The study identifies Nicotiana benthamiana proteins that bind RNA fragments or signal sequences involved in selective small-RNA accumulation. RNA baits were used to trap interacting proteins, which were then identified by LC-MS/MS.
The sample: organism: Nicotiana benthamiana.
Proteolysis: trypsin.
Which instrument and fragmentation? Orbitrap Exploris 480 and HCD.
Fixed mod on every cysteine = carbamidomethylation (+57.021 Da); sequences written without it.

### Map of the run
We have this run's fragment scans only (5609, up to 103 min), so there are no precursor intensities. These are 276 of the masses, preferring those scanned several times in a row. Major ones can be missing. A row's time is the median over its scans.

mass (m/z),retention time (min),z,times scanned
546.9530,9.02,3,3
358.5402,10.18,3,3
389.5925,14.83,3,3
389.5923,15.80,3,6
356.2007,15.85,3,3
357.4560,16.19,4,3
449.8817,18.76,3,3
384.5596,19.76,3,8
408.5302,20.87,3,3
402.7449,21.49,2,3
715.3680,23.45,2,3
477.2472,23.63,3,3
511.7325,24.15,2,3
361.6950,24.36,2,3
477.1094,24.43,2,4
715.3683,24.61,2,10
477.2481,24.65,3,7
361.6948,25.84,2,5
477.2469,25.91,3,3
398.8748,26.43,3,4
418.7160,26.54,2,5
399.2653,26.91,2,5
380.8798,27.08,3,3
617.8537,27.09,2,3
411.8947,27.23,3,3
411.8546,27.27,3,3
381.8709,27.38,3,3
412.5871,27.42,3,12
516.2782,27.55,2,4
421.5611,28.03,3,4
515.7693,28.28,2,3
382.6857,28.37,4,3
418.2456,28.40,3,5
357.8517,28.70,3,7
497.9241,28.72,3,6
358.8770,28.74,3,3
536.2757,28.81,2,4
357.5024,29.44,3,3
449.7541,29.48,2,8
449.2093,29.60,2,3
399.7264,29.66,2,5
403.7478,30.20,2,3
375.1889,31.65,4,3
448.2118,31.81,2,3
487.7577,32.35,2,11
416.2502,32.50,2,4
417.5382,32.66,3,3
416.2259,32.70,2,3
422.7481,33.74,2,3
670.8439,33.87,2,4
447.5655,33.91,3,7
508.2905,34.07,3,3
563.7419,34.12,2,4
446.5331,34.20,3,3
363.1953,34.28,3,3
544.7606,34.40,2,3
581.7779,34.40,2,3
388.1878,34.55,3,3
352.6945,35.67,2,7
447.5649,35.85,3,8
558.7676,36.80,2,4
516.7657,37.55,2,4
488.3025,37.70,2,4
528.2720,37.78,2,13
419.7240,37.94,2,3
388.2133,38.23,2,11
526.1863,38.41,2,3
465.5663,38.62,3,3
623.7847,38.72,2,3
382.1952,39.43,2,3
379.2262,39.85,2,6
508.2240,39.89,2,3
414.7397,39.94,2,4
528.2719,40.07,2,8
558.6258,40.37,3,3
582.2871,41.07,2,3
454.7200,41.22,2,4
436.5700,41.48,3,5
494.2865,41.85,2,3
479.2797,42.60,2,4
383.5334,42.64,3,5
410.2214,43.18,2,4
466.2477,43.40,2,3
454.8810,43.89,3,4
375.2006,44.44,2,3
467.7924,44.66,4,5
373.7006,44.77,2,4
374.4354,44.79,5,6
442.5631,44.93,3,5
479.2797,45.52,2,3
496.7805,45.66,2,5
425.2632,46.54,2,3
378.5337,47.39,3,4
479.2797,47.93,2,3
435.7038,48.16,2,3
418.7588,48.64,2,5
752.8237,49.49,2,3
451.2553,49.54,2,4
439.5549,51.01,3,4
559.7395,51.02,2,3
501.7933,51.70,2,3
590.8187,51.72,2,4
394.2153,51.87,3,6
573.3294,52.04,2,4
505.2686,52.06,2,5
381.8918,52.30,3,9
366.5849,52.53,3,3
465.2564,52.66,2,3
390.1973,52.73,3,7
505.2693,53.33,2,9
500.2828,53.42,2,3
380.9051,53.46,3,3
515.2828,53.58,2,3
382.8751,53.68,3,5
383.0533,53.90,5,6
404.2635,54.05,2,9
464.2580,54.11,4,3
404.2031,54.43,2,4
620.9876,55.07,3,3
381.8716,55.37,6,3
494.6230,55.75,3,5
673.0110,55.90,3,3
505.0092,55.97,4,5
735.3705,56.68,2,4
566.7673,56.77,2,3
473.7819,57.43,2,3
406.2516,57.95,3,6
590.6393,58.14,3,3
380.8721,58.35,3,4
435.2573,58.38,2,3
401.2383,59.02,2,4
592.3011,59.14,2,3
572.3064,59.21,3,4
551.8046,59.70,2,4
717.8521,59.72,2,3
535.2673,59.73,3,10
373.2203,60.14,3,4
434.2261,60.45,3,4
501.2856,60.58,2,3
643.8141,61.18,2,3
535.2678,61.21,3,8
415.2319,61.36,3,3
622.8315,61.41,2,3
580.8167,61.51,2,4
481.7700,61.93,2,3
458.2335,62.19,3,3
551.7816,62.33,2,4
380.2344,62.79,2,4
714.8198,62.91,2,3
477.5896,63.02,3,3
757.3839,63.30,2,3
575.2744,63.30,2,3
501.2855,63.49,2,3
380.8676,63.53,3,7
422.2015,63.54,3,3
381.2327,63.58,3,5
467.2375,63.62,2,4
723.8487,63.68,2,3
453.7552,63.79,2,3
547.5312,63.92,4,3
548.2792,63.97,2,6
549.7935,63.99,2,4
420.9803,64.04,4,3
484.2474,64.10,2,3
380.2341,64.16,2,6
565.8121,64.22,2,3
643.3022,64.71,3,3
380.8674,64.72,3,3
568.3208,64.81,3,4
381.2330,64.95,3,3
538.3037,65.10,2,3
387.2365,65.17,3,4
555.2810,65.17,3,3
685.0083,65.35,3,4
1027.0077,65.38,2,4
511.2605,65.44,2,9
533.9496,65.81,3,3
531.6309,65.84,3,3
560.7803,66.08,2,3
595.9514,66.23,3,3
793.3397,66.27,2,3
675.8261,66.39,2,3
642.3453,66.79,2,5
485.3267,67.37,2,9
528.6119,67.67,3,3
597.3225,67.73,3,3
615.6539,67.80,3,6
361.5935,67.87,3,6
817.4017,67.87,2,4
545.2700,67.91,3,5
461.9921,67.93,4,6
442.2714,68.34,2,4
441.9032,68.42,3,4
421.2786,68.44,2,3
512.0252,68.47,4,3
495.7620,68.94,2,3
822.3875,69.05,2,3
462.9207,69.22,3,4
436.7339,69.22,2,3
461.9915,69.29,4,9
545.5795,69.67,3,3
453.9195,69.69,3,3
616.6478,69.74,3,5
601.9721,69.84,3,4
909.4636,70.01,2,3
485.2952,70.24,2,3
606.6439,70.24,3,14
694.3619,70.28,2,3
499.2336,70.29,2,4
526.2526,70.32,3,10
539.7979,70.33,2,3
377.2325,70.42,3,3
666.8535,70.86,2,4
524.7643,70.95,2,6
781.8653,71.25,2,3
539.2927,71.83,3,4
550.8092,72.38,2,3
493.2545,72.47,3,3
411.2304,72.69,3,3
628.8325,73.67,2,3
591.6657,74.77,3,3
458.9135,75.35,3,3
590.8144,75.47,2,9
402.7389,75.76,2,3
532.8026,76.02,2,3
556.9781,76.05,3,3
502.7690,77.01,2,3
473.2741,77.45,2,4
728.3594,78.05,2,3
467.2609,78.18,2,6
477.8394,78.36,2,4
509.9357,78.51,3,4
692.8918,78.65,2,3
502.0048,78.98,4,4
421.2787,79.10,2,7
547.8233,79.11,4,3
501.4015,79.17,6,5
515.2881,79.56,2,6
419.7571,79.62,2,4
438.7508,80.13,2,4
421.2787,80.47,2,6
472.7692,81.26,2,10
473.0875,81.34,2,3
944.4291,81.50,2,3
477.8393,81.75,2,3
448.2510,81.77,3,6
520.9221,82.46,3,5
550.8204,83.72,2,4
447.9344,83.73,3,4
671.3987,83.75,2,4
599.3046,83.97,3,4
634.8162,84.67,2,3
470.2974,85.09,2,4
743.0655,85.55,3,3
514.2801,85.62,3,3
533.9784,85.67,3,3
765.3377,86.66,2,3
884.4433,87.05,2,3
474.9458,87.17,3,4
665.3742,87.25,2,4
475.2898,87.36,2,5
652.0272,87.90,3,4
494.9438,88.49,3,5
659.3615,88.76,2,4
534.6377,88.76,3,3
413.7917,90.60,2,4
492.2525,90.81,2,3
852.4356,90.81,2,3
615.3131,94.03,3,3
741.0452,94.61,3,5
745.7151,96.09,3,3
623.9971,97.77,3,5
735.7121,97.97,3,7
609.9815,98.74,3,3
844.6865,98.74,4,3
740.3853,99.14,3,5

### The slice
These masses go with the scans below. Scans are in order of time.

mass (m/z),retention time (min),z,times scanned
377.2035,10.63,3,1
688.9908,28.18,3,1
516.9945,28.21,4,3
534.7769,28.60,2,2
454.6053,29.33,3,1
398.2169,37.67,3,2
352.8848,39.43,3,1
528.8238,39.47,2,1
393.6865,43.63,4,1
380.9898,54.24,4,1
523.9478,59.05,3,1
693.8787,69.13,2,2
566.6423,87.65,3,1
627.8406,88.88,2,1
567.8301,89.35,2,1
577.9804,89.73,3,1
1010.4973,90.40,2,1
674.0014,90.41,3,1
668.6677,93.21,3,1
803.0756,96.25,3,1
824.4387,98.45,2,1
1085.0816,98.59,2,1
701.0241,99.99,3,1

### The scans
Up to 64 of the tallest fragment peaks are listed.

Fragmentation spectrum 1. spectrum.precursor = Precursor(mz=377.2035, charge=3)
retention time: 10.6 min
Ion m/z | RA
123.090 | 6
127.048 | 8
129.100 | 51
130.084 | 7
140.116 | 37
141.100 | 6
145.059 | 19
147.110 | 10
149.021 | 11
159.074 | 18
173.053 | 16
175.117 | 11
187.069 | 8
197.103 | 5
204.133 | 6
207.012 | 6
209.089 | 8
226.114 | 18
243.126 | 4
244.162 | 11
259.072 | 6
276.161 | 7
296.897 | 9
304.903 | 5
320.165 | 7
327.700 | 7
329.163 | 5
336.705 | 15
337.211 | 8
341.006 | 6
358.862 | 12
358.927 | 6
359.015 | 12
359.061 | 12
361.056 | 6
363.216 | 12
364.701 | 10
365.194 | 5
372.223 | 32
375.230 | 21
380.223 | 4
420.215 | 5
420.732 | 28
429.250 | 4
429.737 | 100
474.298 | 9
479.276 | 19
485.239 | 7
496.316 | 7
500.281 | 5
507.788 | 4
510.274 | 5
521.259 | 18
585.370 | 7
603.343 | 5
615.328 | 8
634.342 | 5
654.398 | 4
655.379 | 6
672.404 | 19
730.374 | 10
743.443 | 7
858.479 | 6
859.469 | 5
Fragment ions: 129.100 (y1-H2O); 130.084 (y1-NH3); 145.059 (a2); 147.110 (y1); 159.074 (int. AS); 173.053 (b2); 187.069 (int. DA); 244.162 (y2); 327.700 (y6-H2O^2+); 336.705 (y6^2+); 363.216 (y7-H2O^2+); 372.223 (y7^2+); 420.732 (y8-H2O^2+); 429.250 (int. SGRK); 429.737 (y8^2+); 479.276 (y9^2+); 507.788 (y10^2+); 585.370 (y5); 654.398 (y6-H2O); 655.379 (y6-NH3); 672.404 (y6); 743.443 (y7); 858.479 (y8)
Top candidate: DGVDASGRKPK [99%]

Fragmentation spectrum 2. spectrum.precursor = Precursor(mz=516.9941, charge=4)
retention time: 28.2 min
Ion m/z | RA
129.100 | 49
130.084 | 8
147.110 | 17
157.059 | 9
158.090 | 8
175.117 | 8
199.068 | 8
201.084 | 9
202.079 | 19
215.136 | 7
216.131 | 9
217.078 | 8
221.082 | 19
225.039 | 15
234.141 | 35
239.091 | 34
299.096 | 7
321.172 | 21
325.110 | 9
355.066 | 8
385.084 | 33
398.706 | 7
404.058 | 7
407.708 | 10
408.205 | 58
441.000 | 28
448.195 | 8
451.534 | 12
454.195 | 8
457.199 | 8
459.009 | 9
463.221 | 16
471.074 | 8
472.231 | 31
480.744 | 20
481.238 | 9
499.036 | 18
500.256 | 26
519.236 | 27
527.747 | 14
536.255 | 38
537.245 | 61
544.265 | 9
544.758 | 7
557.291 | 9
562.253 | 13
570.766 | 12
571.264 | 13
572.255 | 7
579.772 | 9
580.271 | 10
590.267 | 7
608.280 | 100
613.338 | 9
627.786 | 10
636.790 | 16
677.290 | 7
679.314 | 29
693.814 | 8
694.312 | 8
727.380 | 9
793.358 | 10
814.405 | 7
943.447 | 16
Fragment ions: 129.100 (y1-H2O); 130.084 (y1-NH3); 147.110 (y1); 199.068 (int. SE-H2O); 201.084 (int. AE); 202.079 (int. NS); 216.131 (y2-H2O); 217.078 (int. SE); 234.141 (y2); 321.172 (y3); 398.706 (b7-H2O^2+); 407.708 (b7^2+); 408.205 (y4); 448.195 (y17^4+); 463.221 (b8-H2O^2+); 472.231 (b8^2+); 500.256 (b4); 519.236 (y5-H2O); 527.747 (b9-NH3^2+); 536.255 (b9^2+); 537.245 (y5); 570.766 (b10-H2O^2+); 571.264 (b10-NH3^2+); 579.772 (b10^2+); 580.271 (b10^2+ iso1); 590.267 (y6-H2O); 608.280 (y6); 613.338 (b5); 627.786 (b11-H2O^2+); 636.790 (b11^2+); 679.314 (y7); 693.814 (b12^2+); 694.312 (b12^2+ iso1); 727.380 (b6); 793.358 (y8); 814.405 (b7); 943.447 (b8)
Top candidate: KFSHLNSEQSNNAAESSSK [99%]

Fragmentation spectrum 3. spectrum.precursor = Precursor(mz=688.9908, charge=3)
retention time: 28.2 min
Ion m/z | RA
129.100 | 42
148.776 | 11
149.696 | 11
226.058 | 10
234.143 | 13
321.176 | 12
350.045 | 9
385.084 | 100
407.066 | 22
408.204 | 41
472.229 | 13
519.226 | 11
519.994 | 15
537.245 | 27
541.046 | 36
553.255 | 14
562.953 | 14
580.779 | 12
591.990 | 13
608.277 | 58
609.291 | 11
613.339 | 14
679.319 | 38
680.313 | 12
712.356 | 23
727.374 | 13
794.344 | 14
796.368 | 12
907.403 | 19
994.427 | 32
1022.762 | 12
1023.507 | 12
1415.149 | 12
The same neutral mass as scan 2, in a different charge state and at about the same time. The peaks in common include scan 2's b6, b8^2+, y2, y3, y4, y5, y6 and y7.
Fragment ions: 129.100 (y1-H2O); 234.143 (y2); 321.176 (y3); 408.204 (y4); 472.229 (b8^2+); 519.226 (y5-H2O); 537.245 (y5); 608.277 (y6); 613.339 (b5); 679.319 (y7); 727.374 (b6); 907.403 (y9); 994.427 (y10)
Top candidate: KFSHLNSEQSNNAAESSSK [99%]

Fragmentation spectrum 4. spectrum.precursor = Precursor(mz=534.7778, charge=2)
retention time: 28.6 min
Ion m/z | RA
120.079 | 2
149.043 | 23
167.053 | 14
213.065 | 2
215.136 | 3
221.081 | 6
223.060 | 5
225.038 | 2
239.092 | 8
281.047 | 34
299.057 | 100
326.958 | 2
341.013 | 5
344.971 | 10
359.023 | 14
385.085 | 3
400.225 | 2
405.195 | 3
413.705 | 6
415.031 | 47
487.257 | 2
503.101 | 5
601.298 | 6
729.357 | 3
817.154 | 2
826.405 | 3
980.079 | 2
Fragment ions: 215.136 (a2); 400.225 (y3); 405.195 (y7-NH3^2+); 413.705 (y7^2+); 487.257 (y4); 601.298 (y5); 729.357 (y6); 826.405 (y7)
Top candidate: ELPQNSPQR [90%]

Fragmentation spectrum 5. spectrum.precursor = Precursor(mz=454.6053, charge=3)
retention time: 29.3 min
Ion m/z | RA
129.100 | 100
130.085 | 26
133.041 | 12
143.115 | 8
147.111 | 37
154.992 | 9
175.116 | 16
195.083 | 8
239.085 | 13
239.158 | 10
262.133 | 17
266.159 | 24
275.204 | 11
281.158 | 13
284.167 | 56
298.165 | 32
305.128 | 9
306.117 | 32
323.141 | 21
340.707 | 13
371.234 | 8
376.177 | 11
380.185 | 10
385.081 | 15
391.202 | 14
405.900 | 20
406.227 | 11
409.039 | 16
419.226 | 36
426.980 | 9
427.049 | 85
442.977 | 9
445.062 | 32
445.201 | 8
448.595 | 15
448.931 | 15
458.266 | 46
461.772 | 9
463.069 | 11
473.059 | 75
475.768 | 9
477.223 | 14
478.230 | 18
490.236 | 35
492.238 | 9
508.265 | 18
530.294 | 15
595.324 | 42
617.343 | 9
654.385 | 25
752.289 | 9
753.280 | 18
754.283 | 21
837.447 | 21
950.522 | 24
Fragment ions: 129.100 (y1-H2O); 130.085 (y1-NH3); 147.111 (y1); 275.204 (y2); 298.165 (b5^2+); 371.234 (b3); 380.185 (int. HLE); 419.226 (b7^2+); 448.595 (parent-H2O^3+); 448.931 (parent-H2O^3+ iso1); 458.266 (b4); 475.768 (b8^2+); 595.324 (b5); 654.385 (y5); 837.447 (b7); 950.522 (b8)
Top candidate: RLTSHLELHKK [99%]

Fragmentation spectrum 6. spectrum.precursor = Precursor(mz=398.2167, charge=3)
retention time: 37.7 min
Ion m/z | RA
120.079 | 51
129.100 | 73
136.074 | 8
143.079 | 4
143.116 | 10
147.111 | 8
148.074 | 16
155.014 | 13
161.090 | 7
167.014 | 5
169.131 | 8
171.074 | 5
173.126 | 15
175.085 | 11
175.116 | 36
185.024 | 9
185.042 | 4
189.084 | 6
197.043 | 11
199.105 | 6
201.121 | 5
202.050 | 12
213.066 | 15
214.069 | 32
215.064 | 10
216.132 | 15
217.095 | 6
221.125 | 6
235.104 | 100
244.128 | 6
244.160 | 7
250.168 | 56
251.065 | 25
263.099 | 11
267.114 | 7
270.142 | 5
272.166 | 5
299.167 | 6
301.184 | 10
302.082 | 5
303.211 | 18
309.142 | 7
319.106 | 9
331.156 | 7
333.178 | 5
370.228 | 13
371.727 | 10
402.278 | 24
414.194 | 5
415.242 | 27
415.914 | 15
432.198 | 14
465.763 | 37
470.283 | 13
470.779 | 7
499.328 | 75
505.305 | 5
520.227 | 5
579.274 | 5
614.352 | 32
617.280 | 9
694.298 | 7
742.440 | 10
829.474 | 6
Fragment ions: 120.079 (imm(F)); 161.090 (int. TS-CO); 171.074 (int. TS-H2O); 175.116 (y1); 189.084 (int. TS); 216.132 (int. SK); 235.104 (a2); 250.168 (y4^2+); 263.099 (b2); 299.167 (y5-NH3^2+); 303.211 (y2); 331.156 (int. SKD); 371.727 (y6^2+); 402.278 (y3); 415.242 (y7^2+); 465.763 (y8^2+); 499.328 (y4); 579.274 (b5); 614.352 (y5); 694.298 (b6); 742.440 (y6); 829.474 (y7)
Top candidate: DFTSKDPVKR [99%]

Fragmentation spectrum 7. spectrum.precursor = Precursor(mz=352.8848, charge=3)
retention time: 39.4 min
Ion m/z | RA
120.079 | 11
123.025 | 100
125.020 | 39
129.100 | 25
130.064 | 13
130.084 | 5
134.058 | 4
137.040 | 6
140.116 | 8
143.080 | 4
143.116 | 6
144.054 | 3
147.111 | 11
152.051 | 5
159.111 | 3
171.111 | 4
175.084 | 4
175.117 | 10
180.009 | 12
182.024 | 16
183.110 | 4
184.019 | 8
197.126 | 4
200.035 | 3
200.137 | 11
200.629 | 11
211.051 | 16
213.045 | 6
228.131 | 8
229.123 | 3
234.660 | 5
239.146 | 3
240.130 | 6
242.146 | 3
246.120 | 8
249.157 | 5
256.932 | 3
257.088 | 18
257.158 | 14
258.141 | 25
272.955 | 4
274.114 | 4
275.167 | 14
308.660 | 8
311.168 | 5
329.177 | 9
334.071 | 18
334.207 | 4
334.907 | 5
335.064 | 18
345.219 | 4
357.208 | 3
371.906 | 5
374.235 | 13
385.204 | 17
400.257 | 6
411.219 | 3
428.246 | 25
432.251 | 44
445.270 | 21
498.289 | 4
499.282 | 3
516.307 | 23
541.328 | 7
Fragment ions: 129.100 (y1-H2O); 130.084 (y1-NH3); 147.111 (y1); 183.110 (b2-NH3); 200.137 (b2); 242.146 (int. AAV); 257.158 (y2-H2O); 258.141 (y2-NH3); 275.167 (y2); 311.168 (b3-H2O); 329.177 (b3); 357.208 (y3-NH3); 374.235 (y3); 411.219 (b4-NH3); 428.246 (b4); 445.270 (y4); 499.282 (y5-NH3); 516.307 (y5); 541.328 (b5)
Top candidate: AKEVIAAVQK [99%]

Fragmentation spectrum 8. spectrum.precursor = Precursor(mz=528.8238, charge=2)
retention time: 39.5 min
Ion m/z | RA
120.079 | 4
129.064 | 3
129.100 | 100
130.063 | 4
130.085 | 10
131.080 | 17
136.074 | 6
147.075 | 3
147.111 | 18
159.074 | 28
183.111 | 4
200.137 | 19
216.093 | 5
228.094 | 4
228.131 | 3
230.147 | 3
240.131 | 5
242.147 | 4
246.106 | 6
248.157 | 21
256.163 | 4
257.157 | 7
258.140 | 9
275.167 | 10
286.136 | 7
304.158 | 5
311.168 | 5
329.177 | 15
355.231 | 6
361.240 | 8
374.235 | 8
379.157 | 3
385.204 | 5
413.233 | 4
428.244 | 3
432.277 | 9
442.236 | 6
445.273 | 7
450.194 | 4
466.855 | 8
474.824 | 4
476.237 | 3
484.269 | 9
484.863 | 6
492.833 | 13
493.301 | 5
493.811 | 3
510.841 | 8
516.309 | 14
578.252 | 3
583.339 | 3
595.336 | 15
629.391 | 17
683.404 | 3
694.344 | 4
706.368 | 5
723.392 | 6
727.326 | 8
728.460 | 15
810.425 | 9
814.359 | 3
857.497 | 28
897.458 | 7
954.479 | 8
The same neutral mass as scan 7, at another charge and at about the same time. The peaks in common include that scan's b2, b3, b4, y1, y2, y3, y4 and y5.
Fragment ions: 129.100 (y1-H2O); 130.085 (y1-NH3); 147.111 (y1); 183.111 (b2-NH3); 200.137 (b2); 242.147 (int. AAV); 256.163 (int. IAA); 257.157 (y2-H2O); 258.140 (y2-NH3); 275.167 (y2); 311.168 (b3-H2O); 329.177 (b3); 355.231 (int. VIAA); 374.235 (y3); 413.233 (int. EVIA); 428.244 (b4); 445.273 (y4); 493.301 (y9^2+); 516.309 (y5); 595.336 (b6-NH3); 629.391 (y6); 683.404 (b7); 728.460 (y7); 857.497 (y8)
Top candidate: AKEVIAAVQK [99%]
Likely interfering peptide: TGSSQYAITK [z=2] - 159.074 (b2); 246.106 (b3); 248.157 (y2); 361.240 (y3); 432.277 (y4); 723.392 (y6); 810.425 (y7); 897.458 (y8); 954.479 (y9)

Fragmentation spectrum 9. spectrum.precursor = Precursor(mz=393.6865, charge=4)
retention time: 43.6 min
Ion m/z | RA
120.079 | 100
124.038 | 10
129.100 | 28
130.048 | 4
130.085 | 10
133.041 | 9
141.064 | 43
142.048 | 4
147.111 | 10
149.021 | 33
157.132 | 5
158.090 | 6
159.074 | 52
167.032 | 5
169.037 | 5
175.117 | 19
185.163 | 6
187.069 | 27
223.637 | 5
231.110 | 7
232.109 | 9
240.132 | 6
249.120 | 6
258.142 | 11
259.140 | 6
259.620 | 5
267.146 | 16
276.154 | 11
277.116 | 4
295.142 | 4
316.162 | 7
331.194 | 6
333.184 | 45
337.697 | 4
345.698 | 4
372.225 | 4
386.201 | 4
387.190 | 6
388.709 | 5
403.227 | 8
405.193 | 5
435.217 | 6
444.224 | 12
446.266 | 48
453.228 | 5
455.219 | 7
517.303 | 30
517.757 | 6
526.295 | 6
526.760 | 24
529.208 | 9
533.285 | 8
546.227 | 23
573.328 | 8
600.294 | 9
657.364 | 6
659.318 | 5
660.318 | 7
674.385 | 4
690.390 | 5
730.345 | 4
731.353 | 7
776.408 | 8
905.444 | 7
Fragment ions: 120.079 (imm(F)); 129.100 (y1-H2O); 130.085 (y1-NH3); 147.111 (y1); 159.074 (a2); 187.069 (b2); 249.120 (int. EF-CO); 258.142 (y2-H2O); 267.146 (y4^2+); 276.154 (y2); 277.116 (int. EF); 295.142 (int. FF); 331.194 (y5^2+); 387.190 (y3-H2O); 388.709 (y6^2+); 405.193 (y3); 444.224 (y7-H2O^2+); 453.228 (y7^2+); 517.757 (y8-H2O^2+); 526.760 (y8^2+); 533.285 (y4); 600.294 (y9^2+); 776.408 (y6); 905.444 (y7)
Top candidate: GEGEFFEDKKEEK [99%]

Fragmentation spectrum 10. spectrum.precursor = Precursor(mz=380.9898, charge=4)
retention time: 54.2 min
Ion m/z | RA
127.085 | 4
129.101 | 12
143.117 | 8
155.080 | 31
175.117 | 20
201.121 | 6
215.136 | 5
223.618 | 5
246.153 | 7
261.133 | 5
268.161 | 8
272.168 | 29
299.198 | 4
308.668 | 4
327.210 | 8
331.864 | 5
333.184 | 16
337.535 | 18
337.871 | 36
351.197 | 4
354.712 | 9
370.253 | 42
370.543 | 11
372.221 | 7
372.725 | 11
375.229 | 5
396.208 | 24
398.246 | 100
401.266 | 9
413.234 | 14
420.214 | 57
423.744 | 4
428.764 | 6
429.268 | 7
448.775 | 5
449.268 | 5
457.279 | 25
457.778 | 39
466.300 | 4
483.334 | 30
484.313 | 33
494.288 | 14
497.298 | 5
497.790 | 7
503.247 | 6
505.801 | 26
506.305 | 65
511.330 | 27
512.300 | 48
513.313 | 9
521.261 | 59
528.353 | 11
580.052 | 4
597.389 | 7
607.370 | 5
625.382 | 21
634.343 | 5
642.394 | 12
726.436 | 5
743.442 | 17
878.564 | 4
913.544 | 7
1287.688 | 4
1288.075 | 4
Fragment ions: 127.085 (b2-NH3^2+); 175.117 (y1); 268.161 (int. LPG); 272.168 (y2); 327.210 (b3); 337.535 (y9^3+); 370.253 (a4); 372.221 (y6^2+); 375.229 (y10^3+); 398.246 (b4); 428.764 (y7^2+); 457.279 (y8^2+); 483.334 (a5); 505.801 (y9^2+); 511.330 (b5); 528.353 (y4); 625.382 (b12^2+); 642.394 (y5); 743.442 (y6); 913.544 (y8)
Top candidate: RLGALPGLTNKKPR [99%]

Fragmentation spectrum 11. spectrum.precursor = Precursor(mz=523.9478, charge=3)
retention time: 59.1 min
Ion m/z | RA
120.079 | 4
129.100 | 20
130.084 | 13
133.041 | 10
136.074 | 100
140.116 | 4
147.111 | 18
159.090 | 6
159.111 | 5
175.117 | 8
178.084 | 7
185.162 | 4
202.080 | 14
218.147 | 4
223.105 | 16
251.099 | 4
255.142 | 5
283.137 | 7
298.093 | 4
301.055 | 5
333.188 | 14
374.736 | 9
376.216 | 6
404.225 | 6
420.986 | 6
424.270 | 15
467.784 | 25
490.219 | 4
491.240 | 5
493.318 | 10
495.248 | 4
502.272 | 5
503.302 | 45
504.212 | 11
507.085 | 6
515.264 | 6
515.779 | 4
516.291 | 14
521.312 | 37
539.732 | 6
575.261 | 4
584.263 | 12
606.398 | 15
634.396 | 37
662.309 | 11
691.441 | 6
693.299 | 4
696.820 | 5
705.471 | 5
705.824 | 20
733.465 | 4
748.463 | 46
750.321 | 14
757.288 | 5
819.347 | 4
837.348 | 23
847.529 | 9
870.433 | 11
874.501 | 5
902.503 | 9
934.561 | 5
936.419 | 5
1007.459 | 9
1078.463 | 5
Fragment ions: 129.100 (y1-H2O); 130.084 (y1-NH3); 147.111 (y1); 218.147 (y2); 376.216 (y4); 491.240 (y5); 493.318 (a5); 503.302 (b5-H2O); 521.312 (b5); 606.398 (a6); 634.396 (b6); 693.299 (y7); 705.471 (a7); 733.465 (b7); 750.321 (y8); 819.347 (y9-H2O); 837.348 (y9); 936.419 (y10)
Top candidate: RGPPLIVSGSDDGTAK [99%]

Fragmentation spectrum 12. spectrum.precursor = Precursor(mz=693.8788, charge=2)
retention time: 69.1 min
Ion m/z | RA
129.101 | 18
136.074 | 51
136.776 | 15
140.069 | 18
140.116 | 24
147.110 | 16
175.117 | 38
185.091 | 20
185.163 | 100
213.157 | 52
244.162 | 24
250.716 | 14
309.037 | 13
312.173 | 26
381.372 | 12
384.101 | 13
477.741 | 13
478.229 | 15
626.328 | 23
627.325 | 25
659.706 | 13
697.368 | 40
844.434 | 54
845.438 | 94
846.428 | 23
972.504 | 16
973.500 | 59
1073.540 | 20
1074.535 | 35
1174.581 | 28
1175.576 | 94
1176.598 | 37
Fragment ions: 175.117 (y1); 185.163 (a2); 213.157 (b2); 312.173 (y2); 477.741 (y8-H2O^2+); 478.229 (y8-NH3^2+); 626.328 (y5); 697.368 (y6); 844.434 (y7); 972.504 (y8); 1073.540 (y9); 1174.581 (y10)
Top candidate: VITTQFASNIHR [99%]

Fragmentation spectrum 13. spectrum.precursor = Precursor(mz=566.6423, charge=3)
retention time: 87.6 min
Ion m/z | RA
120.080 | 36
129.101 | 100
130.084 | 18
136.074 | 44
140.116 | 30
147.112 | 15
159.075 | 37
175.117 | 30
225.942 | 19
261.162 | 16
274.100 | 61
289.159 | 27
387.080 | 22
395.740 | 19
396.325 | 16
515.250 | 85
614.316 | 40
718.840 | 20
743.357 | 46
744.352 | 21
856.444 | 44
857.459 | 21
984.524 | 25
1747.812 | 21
Fragment ions: 159.075 (b2); 175.117 (y1); 274.100 (b3); 289.159 (y2); 515.250 (y4); 614.316 (y5); 743.357 (y6); 856.444 (y7); 984.524 (y8)
Top candidate: TGDVVEIKLEVPENR [99%]

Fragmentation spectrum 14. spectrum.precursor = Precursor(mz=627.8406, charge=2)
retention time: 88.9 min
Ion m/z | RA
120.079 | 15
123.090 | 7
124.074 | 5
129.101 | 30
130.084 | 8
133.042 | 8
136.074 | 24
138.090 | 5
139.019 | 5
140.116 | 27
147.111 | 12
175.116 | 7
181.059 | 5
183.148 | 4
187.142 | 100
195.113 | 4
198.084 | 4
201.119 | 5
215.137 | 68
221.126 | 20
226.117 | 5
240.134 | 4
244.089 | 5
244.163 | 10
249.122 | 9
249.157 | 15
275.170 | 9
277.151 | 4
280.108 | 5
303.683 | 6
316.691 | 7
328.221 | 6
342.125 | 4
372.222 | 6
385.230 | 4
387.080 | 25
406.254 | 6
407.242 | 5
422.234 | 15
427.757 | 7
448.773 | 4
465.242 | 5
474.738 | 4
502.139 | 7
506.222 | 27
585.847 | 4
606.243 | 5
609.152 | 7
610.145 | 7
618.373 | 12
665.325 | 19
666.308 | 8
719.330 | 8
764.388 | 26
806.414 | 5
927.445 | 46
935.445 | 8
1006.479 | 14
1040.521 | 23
Fragment ions: 120.079 (imm(F)); 129.101 (y1-H2O); 130.084 (y1-NH3); 136.074 (imm(Y)); 147.111 (y1); 187.142 (a2); 201.119 (y2-NH3); 215.137 (b2); 244.089 (int. NE); 249.157 (int. IY-CO); 275.170 (y3); 277.151 (int. IY); 328.221 (b3); 422.234 (y4); 506.222 (int. YVNE); 665.325 (y6); 764.388 (y7); 927.445 (y8); 1040.521 (y9)
Top candidate: TLIYVNEFGAK [99%]

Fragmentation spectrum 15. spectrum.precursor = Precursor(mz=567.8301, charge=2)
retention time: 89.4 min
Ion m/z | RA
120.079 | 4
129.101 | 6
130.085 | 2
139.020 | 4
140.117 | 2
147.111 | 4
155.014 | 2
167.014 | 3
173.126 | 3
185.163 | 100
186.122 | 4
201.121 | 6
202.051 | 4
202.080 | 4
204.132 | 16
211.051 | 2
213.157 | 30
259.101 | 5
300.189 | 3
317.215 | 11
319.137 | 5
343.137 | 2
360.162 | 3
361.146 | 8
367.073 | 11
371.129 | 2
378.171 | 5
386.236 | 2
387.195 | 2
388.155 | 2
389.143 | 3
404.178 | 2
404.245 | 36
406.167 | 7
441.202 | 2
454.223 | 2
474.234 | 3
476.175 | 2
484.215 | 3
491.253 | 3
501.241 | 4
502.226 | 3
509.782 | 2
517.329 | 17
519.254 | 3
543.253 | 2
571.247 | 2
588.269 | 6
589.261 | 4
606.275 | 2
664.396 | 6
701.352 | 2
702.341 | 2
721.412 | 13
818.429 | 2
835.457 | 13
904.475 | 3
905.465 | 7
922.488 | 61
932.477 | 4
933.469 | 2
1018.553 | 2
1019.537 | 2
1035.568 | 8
Fragment ions: 120.079 (imm(F)); 129.101 (y1-H2O); 130.085 (y1-NH3); 147.111 (y1); 173.126 (int. LS-CO); 185.163 (a2); 186.122 (y2-H2O); 201.121 (int. LS); 202.080 (int. SN); 204.132 (y2); 213.157 (b2); 259.101 (int. SNG); 300.189 (b3); 317.215 (y3); 319.137 (int. NGF); 386.236 (y4-H2O); 404.245 (y4); 406.167 (int. SNGF); 454.223 (b5-NH3); 517.329 (y5); 664.396 (y6); 721.412 (y7); 818.429 (b8); 835.457 (y8); 904.475 (y9-H2O); 905.465 (y9-NH3); 922.488 (y9); 1018.553 (y10-NH3); 1035.568 (y10)
Top candidate: VLSNGFISLGK [99%]

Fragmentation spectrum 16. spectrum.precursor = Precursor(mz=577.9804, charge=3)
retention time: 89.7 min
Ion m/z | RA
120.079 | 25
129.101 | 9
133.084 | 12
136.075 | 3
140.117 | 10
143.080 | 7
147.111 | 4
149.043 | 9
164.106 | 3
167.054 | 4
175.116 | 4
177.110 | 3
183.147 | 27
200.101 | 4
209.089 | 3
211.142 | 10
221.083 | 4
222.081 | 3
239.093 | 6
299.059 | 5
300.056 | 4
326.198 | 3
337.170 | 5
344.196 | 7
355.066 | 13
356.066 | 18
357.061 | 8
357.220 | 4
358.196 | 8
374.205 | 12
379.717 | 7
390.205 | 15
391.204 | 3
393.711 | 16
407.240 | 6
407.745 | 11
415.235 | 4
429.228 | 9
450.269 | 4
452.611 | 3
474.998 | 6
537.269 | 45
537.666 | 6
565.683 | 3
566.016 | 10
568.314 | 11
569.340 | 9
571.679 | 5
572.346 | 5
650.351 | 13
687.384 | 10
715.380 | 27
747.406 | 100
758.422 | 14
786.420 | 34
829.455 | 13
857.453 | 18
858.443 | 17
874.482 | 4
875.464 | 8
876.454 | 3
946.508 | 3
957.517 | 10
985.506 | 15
Fragment ions: 120.079 (imm(F)); 143.080 (int. AA); 175.116 (y1); 183.147 (int. LP-CO); 200.101 (int. AQ); 211.142 (int. LP); 357.220 (b3); 358.196 (b7^2+); 374.205 (y7^2+); 390.205 (y4); 393.711 (b8^2+); 429.228 (b9^2+); 537.269 (y5); 568.314 (b6); 650.351 (y6); 687.384 (a7); 715.380 (b7); 747.406 (y7); 758.422 (a8); 786.420 (b8); 829.455 (a9); 857.453 (b9); 858.443 (y8-NH3); 875.464 (y8); 946.508 (y9); 957.517 (a10); 985.506 (b10)
Top candidate: SRLPGGFAAQPIFGTGR [99%]

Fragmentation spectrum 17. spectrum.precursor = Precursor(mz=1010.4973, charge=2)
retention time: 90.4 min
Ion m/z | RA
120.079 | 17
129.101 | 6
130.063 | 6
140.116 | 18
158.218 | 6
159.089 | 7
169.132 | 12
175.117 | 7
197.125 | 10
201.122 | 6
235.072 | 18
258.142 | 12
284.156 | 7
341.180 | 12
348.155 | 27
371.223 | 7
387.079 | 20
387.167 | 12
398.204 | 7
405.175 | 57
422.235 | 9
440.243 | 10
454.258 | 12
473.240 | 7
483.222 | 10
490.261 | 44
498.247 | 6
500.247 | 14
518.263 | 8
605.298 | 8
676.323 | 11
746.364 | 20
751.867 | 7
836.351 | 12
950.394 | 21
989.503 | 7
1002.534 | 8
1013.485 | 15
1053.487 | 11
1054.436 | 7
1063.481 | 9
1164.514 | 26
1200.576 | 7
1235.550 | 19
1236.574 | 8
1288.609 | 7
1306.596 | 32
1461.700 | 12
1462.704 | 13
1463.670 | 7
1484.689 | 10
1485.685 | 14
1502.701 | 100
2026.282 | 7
Fragment ions: 129.101 (y1-H2O); 201.122 (y2-NH3); 235.072 (b2); 258.142 (y3-NH3); 341.180 (b4-CH4SO); 348.155 (b3); 387.167 (b4-H2O); 405.175 (b4); 473.240 (y5-NH3); 490.261 (y5); 500.247 (b5-H2O); 518.263 (b5); 605.298 (y6); 676.323 (y7); 751.867 (y15^2+); 836.351 (y8); 950.394 (y9); 1063.481 (y10); 1164.514 (y11); 1235.550 (y12); 1288.609 (y13-H2O); 1306.596 (y13); 1484.689 (y15-H2O); 1485.685 (y15-NH3); 1502.701 (y15)
Top candidate: M(ox)SLGLPVAATINCADNTGAK [99%]

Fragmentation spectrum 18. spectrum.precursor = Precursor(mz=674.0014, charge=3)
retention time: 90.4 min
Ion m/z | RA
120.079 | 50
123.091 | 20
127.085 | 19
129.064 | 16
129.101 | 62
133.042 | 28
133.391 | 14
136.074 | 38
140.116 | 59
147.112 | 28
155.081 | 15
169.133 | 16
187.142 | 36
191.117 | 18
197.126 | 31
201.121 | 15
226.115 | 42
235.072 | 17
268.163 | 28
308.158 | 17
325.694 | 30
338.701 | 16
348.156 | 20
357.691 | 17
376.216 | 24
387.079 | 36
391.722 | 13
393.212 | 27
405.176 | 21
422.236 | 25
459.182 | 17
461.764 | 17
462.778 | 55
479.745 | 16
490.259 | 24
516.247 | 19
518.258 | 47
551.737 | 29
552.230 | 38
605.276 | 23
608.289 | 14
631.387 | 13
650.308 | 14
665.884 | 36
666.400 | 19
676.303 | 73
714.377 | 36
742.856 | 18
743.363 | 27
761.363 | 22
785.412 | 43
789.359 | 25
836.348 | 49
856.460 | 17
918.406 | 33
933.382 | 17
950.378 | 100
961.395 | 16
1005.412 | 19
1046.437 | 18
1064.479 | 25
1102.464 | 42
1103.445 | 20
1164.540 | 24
The same neutral mass as scan 17, in a different charge state and at about the same time. Shared peaks include scan 17's b2, b3, b4, b5, y5, y8 and y9.
Fragment ions: 129.101 (y1-H2O); 133.042 (imm(C(cam))); 147.112 (y1); 201.121 (y2-NH3); 235.072 (b2); 268.163 (int. GLP); 348.156 (b3); 376.216 (y4); 405.176 (b4); 490.259 (y5); 518.258 (b5); 605.276 (y6); 714.377 (b7); 742.856 (y15-H2O^2+); 743.363 (y15-H2O^2+ iso1); 785.412 (b8); 836.348 (y8); 856.460 (b9); 950.378 (y9); 1046.437 (y10-NH3)
Top candidate: M(ox)SLGLPVAATINCADNTGAK [99%]

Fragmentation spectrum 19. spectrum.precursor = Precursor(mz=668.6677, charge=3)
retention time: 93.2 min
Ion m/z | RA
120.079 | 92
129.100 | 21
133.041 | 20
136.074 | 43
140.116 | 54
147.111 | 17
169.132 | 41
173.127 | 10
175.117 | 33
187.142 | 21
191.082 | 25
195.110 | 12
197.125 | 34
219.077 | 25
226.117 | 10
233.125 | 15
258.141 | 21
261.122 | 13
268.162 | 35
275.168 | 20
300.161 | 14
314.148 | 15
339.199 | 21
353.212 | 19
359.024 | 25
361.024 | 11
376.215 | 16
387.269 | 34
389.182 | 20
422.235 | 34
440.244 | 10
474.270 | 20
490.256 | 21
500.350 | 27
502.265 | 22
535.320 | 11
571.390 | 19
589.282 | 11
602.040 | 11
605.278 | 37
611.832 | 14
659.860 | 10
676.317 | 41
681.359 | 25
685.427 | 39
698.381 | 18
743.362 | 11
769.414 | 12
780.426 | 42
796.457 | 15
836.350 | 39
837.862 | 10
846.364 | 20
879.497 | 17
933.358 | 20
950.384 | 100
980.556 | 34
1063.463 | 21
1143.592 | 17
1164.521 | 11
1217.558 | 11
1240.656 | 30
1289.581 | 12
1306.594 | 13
Relative to scan 17, the neutral mass is about 16.00 Da lighter. The peaks in common include scan 17's y5, y7, y8, y9, y10, y11 and y13. Moved by the same mass: scan 17's b2 to 219.077, b4 to 389.182, b5 to 502.265.
Fragment ions: 129.100 (y1-H2O); 133.041 (imm(C(cam))); 147.111 (y1); 191.082 (a2); 219.077 (b2); 258.141 (y3-NH3); 268.162 (int. GLP); 275.168 (y3); 314.148 (b3-H2O); 339.199 (int. PVAA); 376.215 (y4); 389.182 (b4); 440.244 (int. PVAAT); 474.270 (a5); 490.256 (y5); 502.265 (b5); 605.278 (y6); 676.317 (y7); 698.381 (b7); 769.414 (b8); 836.350 (y8); 933.358 (y9-NH3); 950.384 (y9); 1063.463 (y10); 1164.521 (y11); 1217.558 (y12-H2O); 1289.581 (y13-NH3); 1306.594 (y13)
Top candidate: MSLGLPVAATINCADNTGAK [99%]

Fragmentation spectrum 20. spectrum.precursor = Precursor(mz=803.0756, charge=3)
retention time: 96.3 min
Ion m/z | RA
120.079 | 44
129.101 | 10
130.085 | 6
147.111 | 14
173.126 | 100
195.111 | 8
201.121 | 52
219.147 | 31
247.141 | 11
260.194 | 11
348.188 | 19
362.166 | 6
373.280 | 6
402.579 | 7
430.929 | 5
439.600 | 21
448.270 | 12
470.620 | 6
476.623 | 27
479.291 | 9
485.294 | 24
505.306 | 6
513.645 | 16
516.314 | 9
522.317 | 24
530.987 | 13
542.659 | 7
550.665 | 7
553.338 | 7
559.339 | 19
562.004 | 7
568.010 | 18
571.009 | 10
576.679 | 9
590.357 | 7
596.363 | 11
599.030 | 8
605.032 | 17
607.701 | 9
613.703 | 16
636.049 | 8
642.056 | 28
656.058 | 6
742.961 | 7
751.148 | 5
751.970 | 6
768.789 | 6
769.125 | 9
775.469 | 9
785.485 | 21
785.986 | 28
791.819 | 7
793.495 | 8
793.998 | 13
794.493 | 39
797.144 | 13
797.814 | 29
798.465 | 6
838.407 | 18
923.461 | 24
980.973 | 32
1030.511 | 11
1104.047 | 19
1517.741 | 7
Fragment ions: 120.079 (imm(F)); 129.101 (y1-H2O); 130.085 (y1-NH3); 147.111 (y1); 173.126 (a2); 201.121 (b2); 260.194 (y2); 348.188 (b3); 362.166 (int. FVD); 373.280 (y3); 485.294 (y4-NH3); 838.407 (y14^2+); 923.461 (y16^2+); 980.973 (y17^2+); 1030.511 (y18^2+); 1104.047 (y19^2+); 1517.741 (y12)
Top candidate: TVFVDGLSASWDEDRVQELLK [90%]

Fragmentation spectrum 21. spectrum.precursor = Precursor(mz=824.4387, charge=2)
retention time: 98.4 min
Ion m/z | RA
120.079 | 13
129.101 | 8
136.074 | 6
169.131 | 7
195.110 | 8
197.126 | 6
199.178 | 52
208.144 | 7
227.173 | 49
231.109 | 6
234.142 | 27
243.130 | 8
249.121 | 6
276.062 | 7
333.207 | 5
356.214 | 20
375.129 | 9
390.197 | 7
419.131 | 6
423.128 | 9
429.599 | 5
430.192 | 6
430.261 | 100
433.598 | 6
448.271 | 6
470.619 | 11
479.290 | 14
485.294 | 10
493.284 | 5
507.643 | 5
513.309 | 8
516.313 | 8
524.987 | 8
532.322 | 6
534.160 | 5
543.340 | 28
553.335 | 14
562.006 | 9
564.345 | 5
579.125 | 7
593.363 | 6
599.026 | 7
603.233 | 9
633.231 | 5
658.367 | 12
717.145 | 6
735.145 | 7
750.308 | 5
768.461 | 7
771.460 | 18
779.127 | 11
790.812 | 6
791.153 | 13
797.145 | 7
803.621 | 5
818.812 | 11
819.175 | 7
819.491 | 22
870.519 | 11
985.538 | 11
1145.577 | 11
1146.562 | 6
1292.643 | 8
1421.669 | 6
Fragment ions: 120.079 (imm(F)); 129.101 (y1-H2O); 169.131 (int. PV-CO); 197.126 (int. PV); 199.178 (a2); 227.173 (b2); 234.142 (y2); 243.130 (int. LE); 276.062 (int. CD); 333.207 (y3); 356.214 (b3); 375.129 (int. CDV); 390.197 (int. LEF); 423.128 (int. FCD); 430.261 (y4); 493.284 (y9^2+); 543.340 (y5); 658.367 (y6); 771.460 (y7); 870.519 (y8); 985.538 (y9); 1145.577 (y10); 1292.643 (y11); 1421.669 (y12)
Top candidate: LLEFCDVLDIPVSK [99%]

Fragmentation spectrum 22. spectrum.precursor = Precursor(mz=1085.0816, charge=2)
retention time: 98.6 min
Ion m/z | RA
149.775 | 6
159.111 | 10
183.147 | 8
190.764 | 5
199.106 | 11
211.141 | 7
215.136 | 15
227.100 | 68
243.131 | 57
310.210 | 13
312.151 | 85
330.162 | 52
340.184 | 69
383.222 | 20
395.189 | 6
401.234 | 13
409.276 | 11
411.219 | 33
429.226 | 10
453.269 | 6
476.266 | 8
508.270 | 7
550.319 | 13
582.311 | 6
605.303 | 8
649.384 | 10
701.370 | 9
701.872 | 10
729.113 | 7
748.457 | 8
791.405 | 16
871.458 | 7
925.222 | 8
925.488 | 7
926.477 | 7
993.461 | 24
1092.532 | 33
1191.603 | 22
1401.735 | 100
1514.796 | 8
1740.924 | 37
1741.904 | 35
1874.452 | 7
Fragment ions: 183.147 (int. LP-CO); 199.106 (int. PE-CO); 211.141 (int. LP); 215.136 (a2); 227.100 (int. PE); 243.131 (b2); 310.210 (int. PLV); 312.151 (b3-H2O); 330.162 (b3); 340.184 (int. PEL); 401.234 (a4); 409.276 (int. PLVV); 411.219 (b4-H2O); 429.226 (b4); 476.266 (y4); 508.270 (b5-H2O); 550.319 (int. PELPL); 605.303 (y5); 649.384 (int. PELPLV); 701.370 (y13^2+); 701.872 (y13^2+ iso1); 791.405 (y7); 993.461 (y9); 1092.532 (y10); 1191.603 (y11); 1401.735 (y13); 1514.796 (y14); 1740.924 (y16)
Top candidate: IESVPELPLVVSDSVESIEK [99%]

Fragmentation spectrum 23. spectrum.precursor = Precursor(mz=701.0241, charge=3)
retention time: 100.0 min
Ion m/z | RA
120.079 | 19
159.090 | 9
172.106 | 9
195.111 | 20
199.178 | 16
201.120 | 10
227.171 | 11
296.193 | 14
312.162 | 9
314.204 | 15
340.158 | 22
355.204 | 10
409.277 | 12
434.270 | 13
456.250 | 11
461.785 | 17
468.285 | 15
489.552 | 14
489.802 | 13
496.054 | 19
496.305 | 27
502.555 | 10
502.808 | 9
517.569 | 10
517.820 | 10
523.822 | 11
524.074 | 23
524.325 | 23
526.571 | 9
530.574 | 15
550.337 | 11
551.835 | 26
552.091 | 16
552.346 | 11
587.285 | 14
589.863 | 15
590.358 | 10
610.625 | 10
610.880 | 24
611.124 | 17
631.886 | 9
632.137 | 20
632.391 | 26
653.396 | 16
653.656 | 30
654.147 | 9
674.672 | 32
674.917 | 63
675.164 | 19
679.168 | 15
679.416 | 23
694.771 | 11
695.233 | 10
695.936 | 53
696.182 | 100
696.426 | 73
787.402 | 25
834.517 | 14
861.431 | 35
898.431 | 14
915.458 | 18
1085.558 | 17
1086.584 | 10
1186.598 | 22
Fragment ions: 120.079 (imm(F)); 159.090 (imm(W)); 201.120 (y2-NH3); 312.162 (a5); 340.158 (b5); 355.204 (y3); 456.250 (y4); 587.285 (y5); 787.402 (y7); 898.431 (y8-NH3); 915.458 (y8); 1085.558 (y10); 1186.598 (y11)
Top candidate: GGPGAIEWFTGLQSLMTHAK [90%]

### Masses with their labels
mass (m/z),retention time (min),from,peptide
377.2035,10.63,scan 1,DGVDASGRKPK
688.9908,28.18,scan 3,KFSHLNSEQSNNAAESSSK
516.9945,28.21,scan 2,KFSHLNSEQSNNAAESSSK
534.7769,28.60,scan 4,ELPQNSPQR
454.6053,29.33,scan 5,RLTSHLELHKK
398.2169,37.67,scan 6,DFTSKDPVKR
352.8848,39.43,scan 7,AKEVIAAVQK
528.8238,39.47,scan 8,AKEVIAAVQK
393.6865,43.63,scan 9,GEGEFFEDKKEEK
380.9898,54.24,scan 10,RLGALPGLTNKKPR
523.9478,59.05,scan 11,RGPPLIVSGSDDGTAK
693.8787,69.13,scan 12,VITTQFASNIHR
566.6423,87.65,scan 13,TGDVVEIKLEVPENR
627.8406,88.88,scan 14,TLIYVNEFGAK
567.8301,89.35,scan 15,VLSNGFISLGK
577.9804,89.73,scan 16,SRLPGGFAAQPIFGTGR
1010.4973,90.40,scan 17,M(ox)SLGLPVAATINCADNTGAK
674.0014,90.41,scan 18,M(ox)SLGLPVAATINCADNTGAK
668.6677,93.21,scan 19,MSLGLPVAATINCADNTGAK
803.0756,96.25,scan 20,TVFVDGLSASWDEDRVQELLK
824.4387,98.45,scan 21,LLEFCDVLDIPVSK
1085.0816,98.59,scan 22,IESVPELPLVVSDSVESIEK
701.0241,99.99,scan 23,GGPGAIEWFTGLQSLMTHAK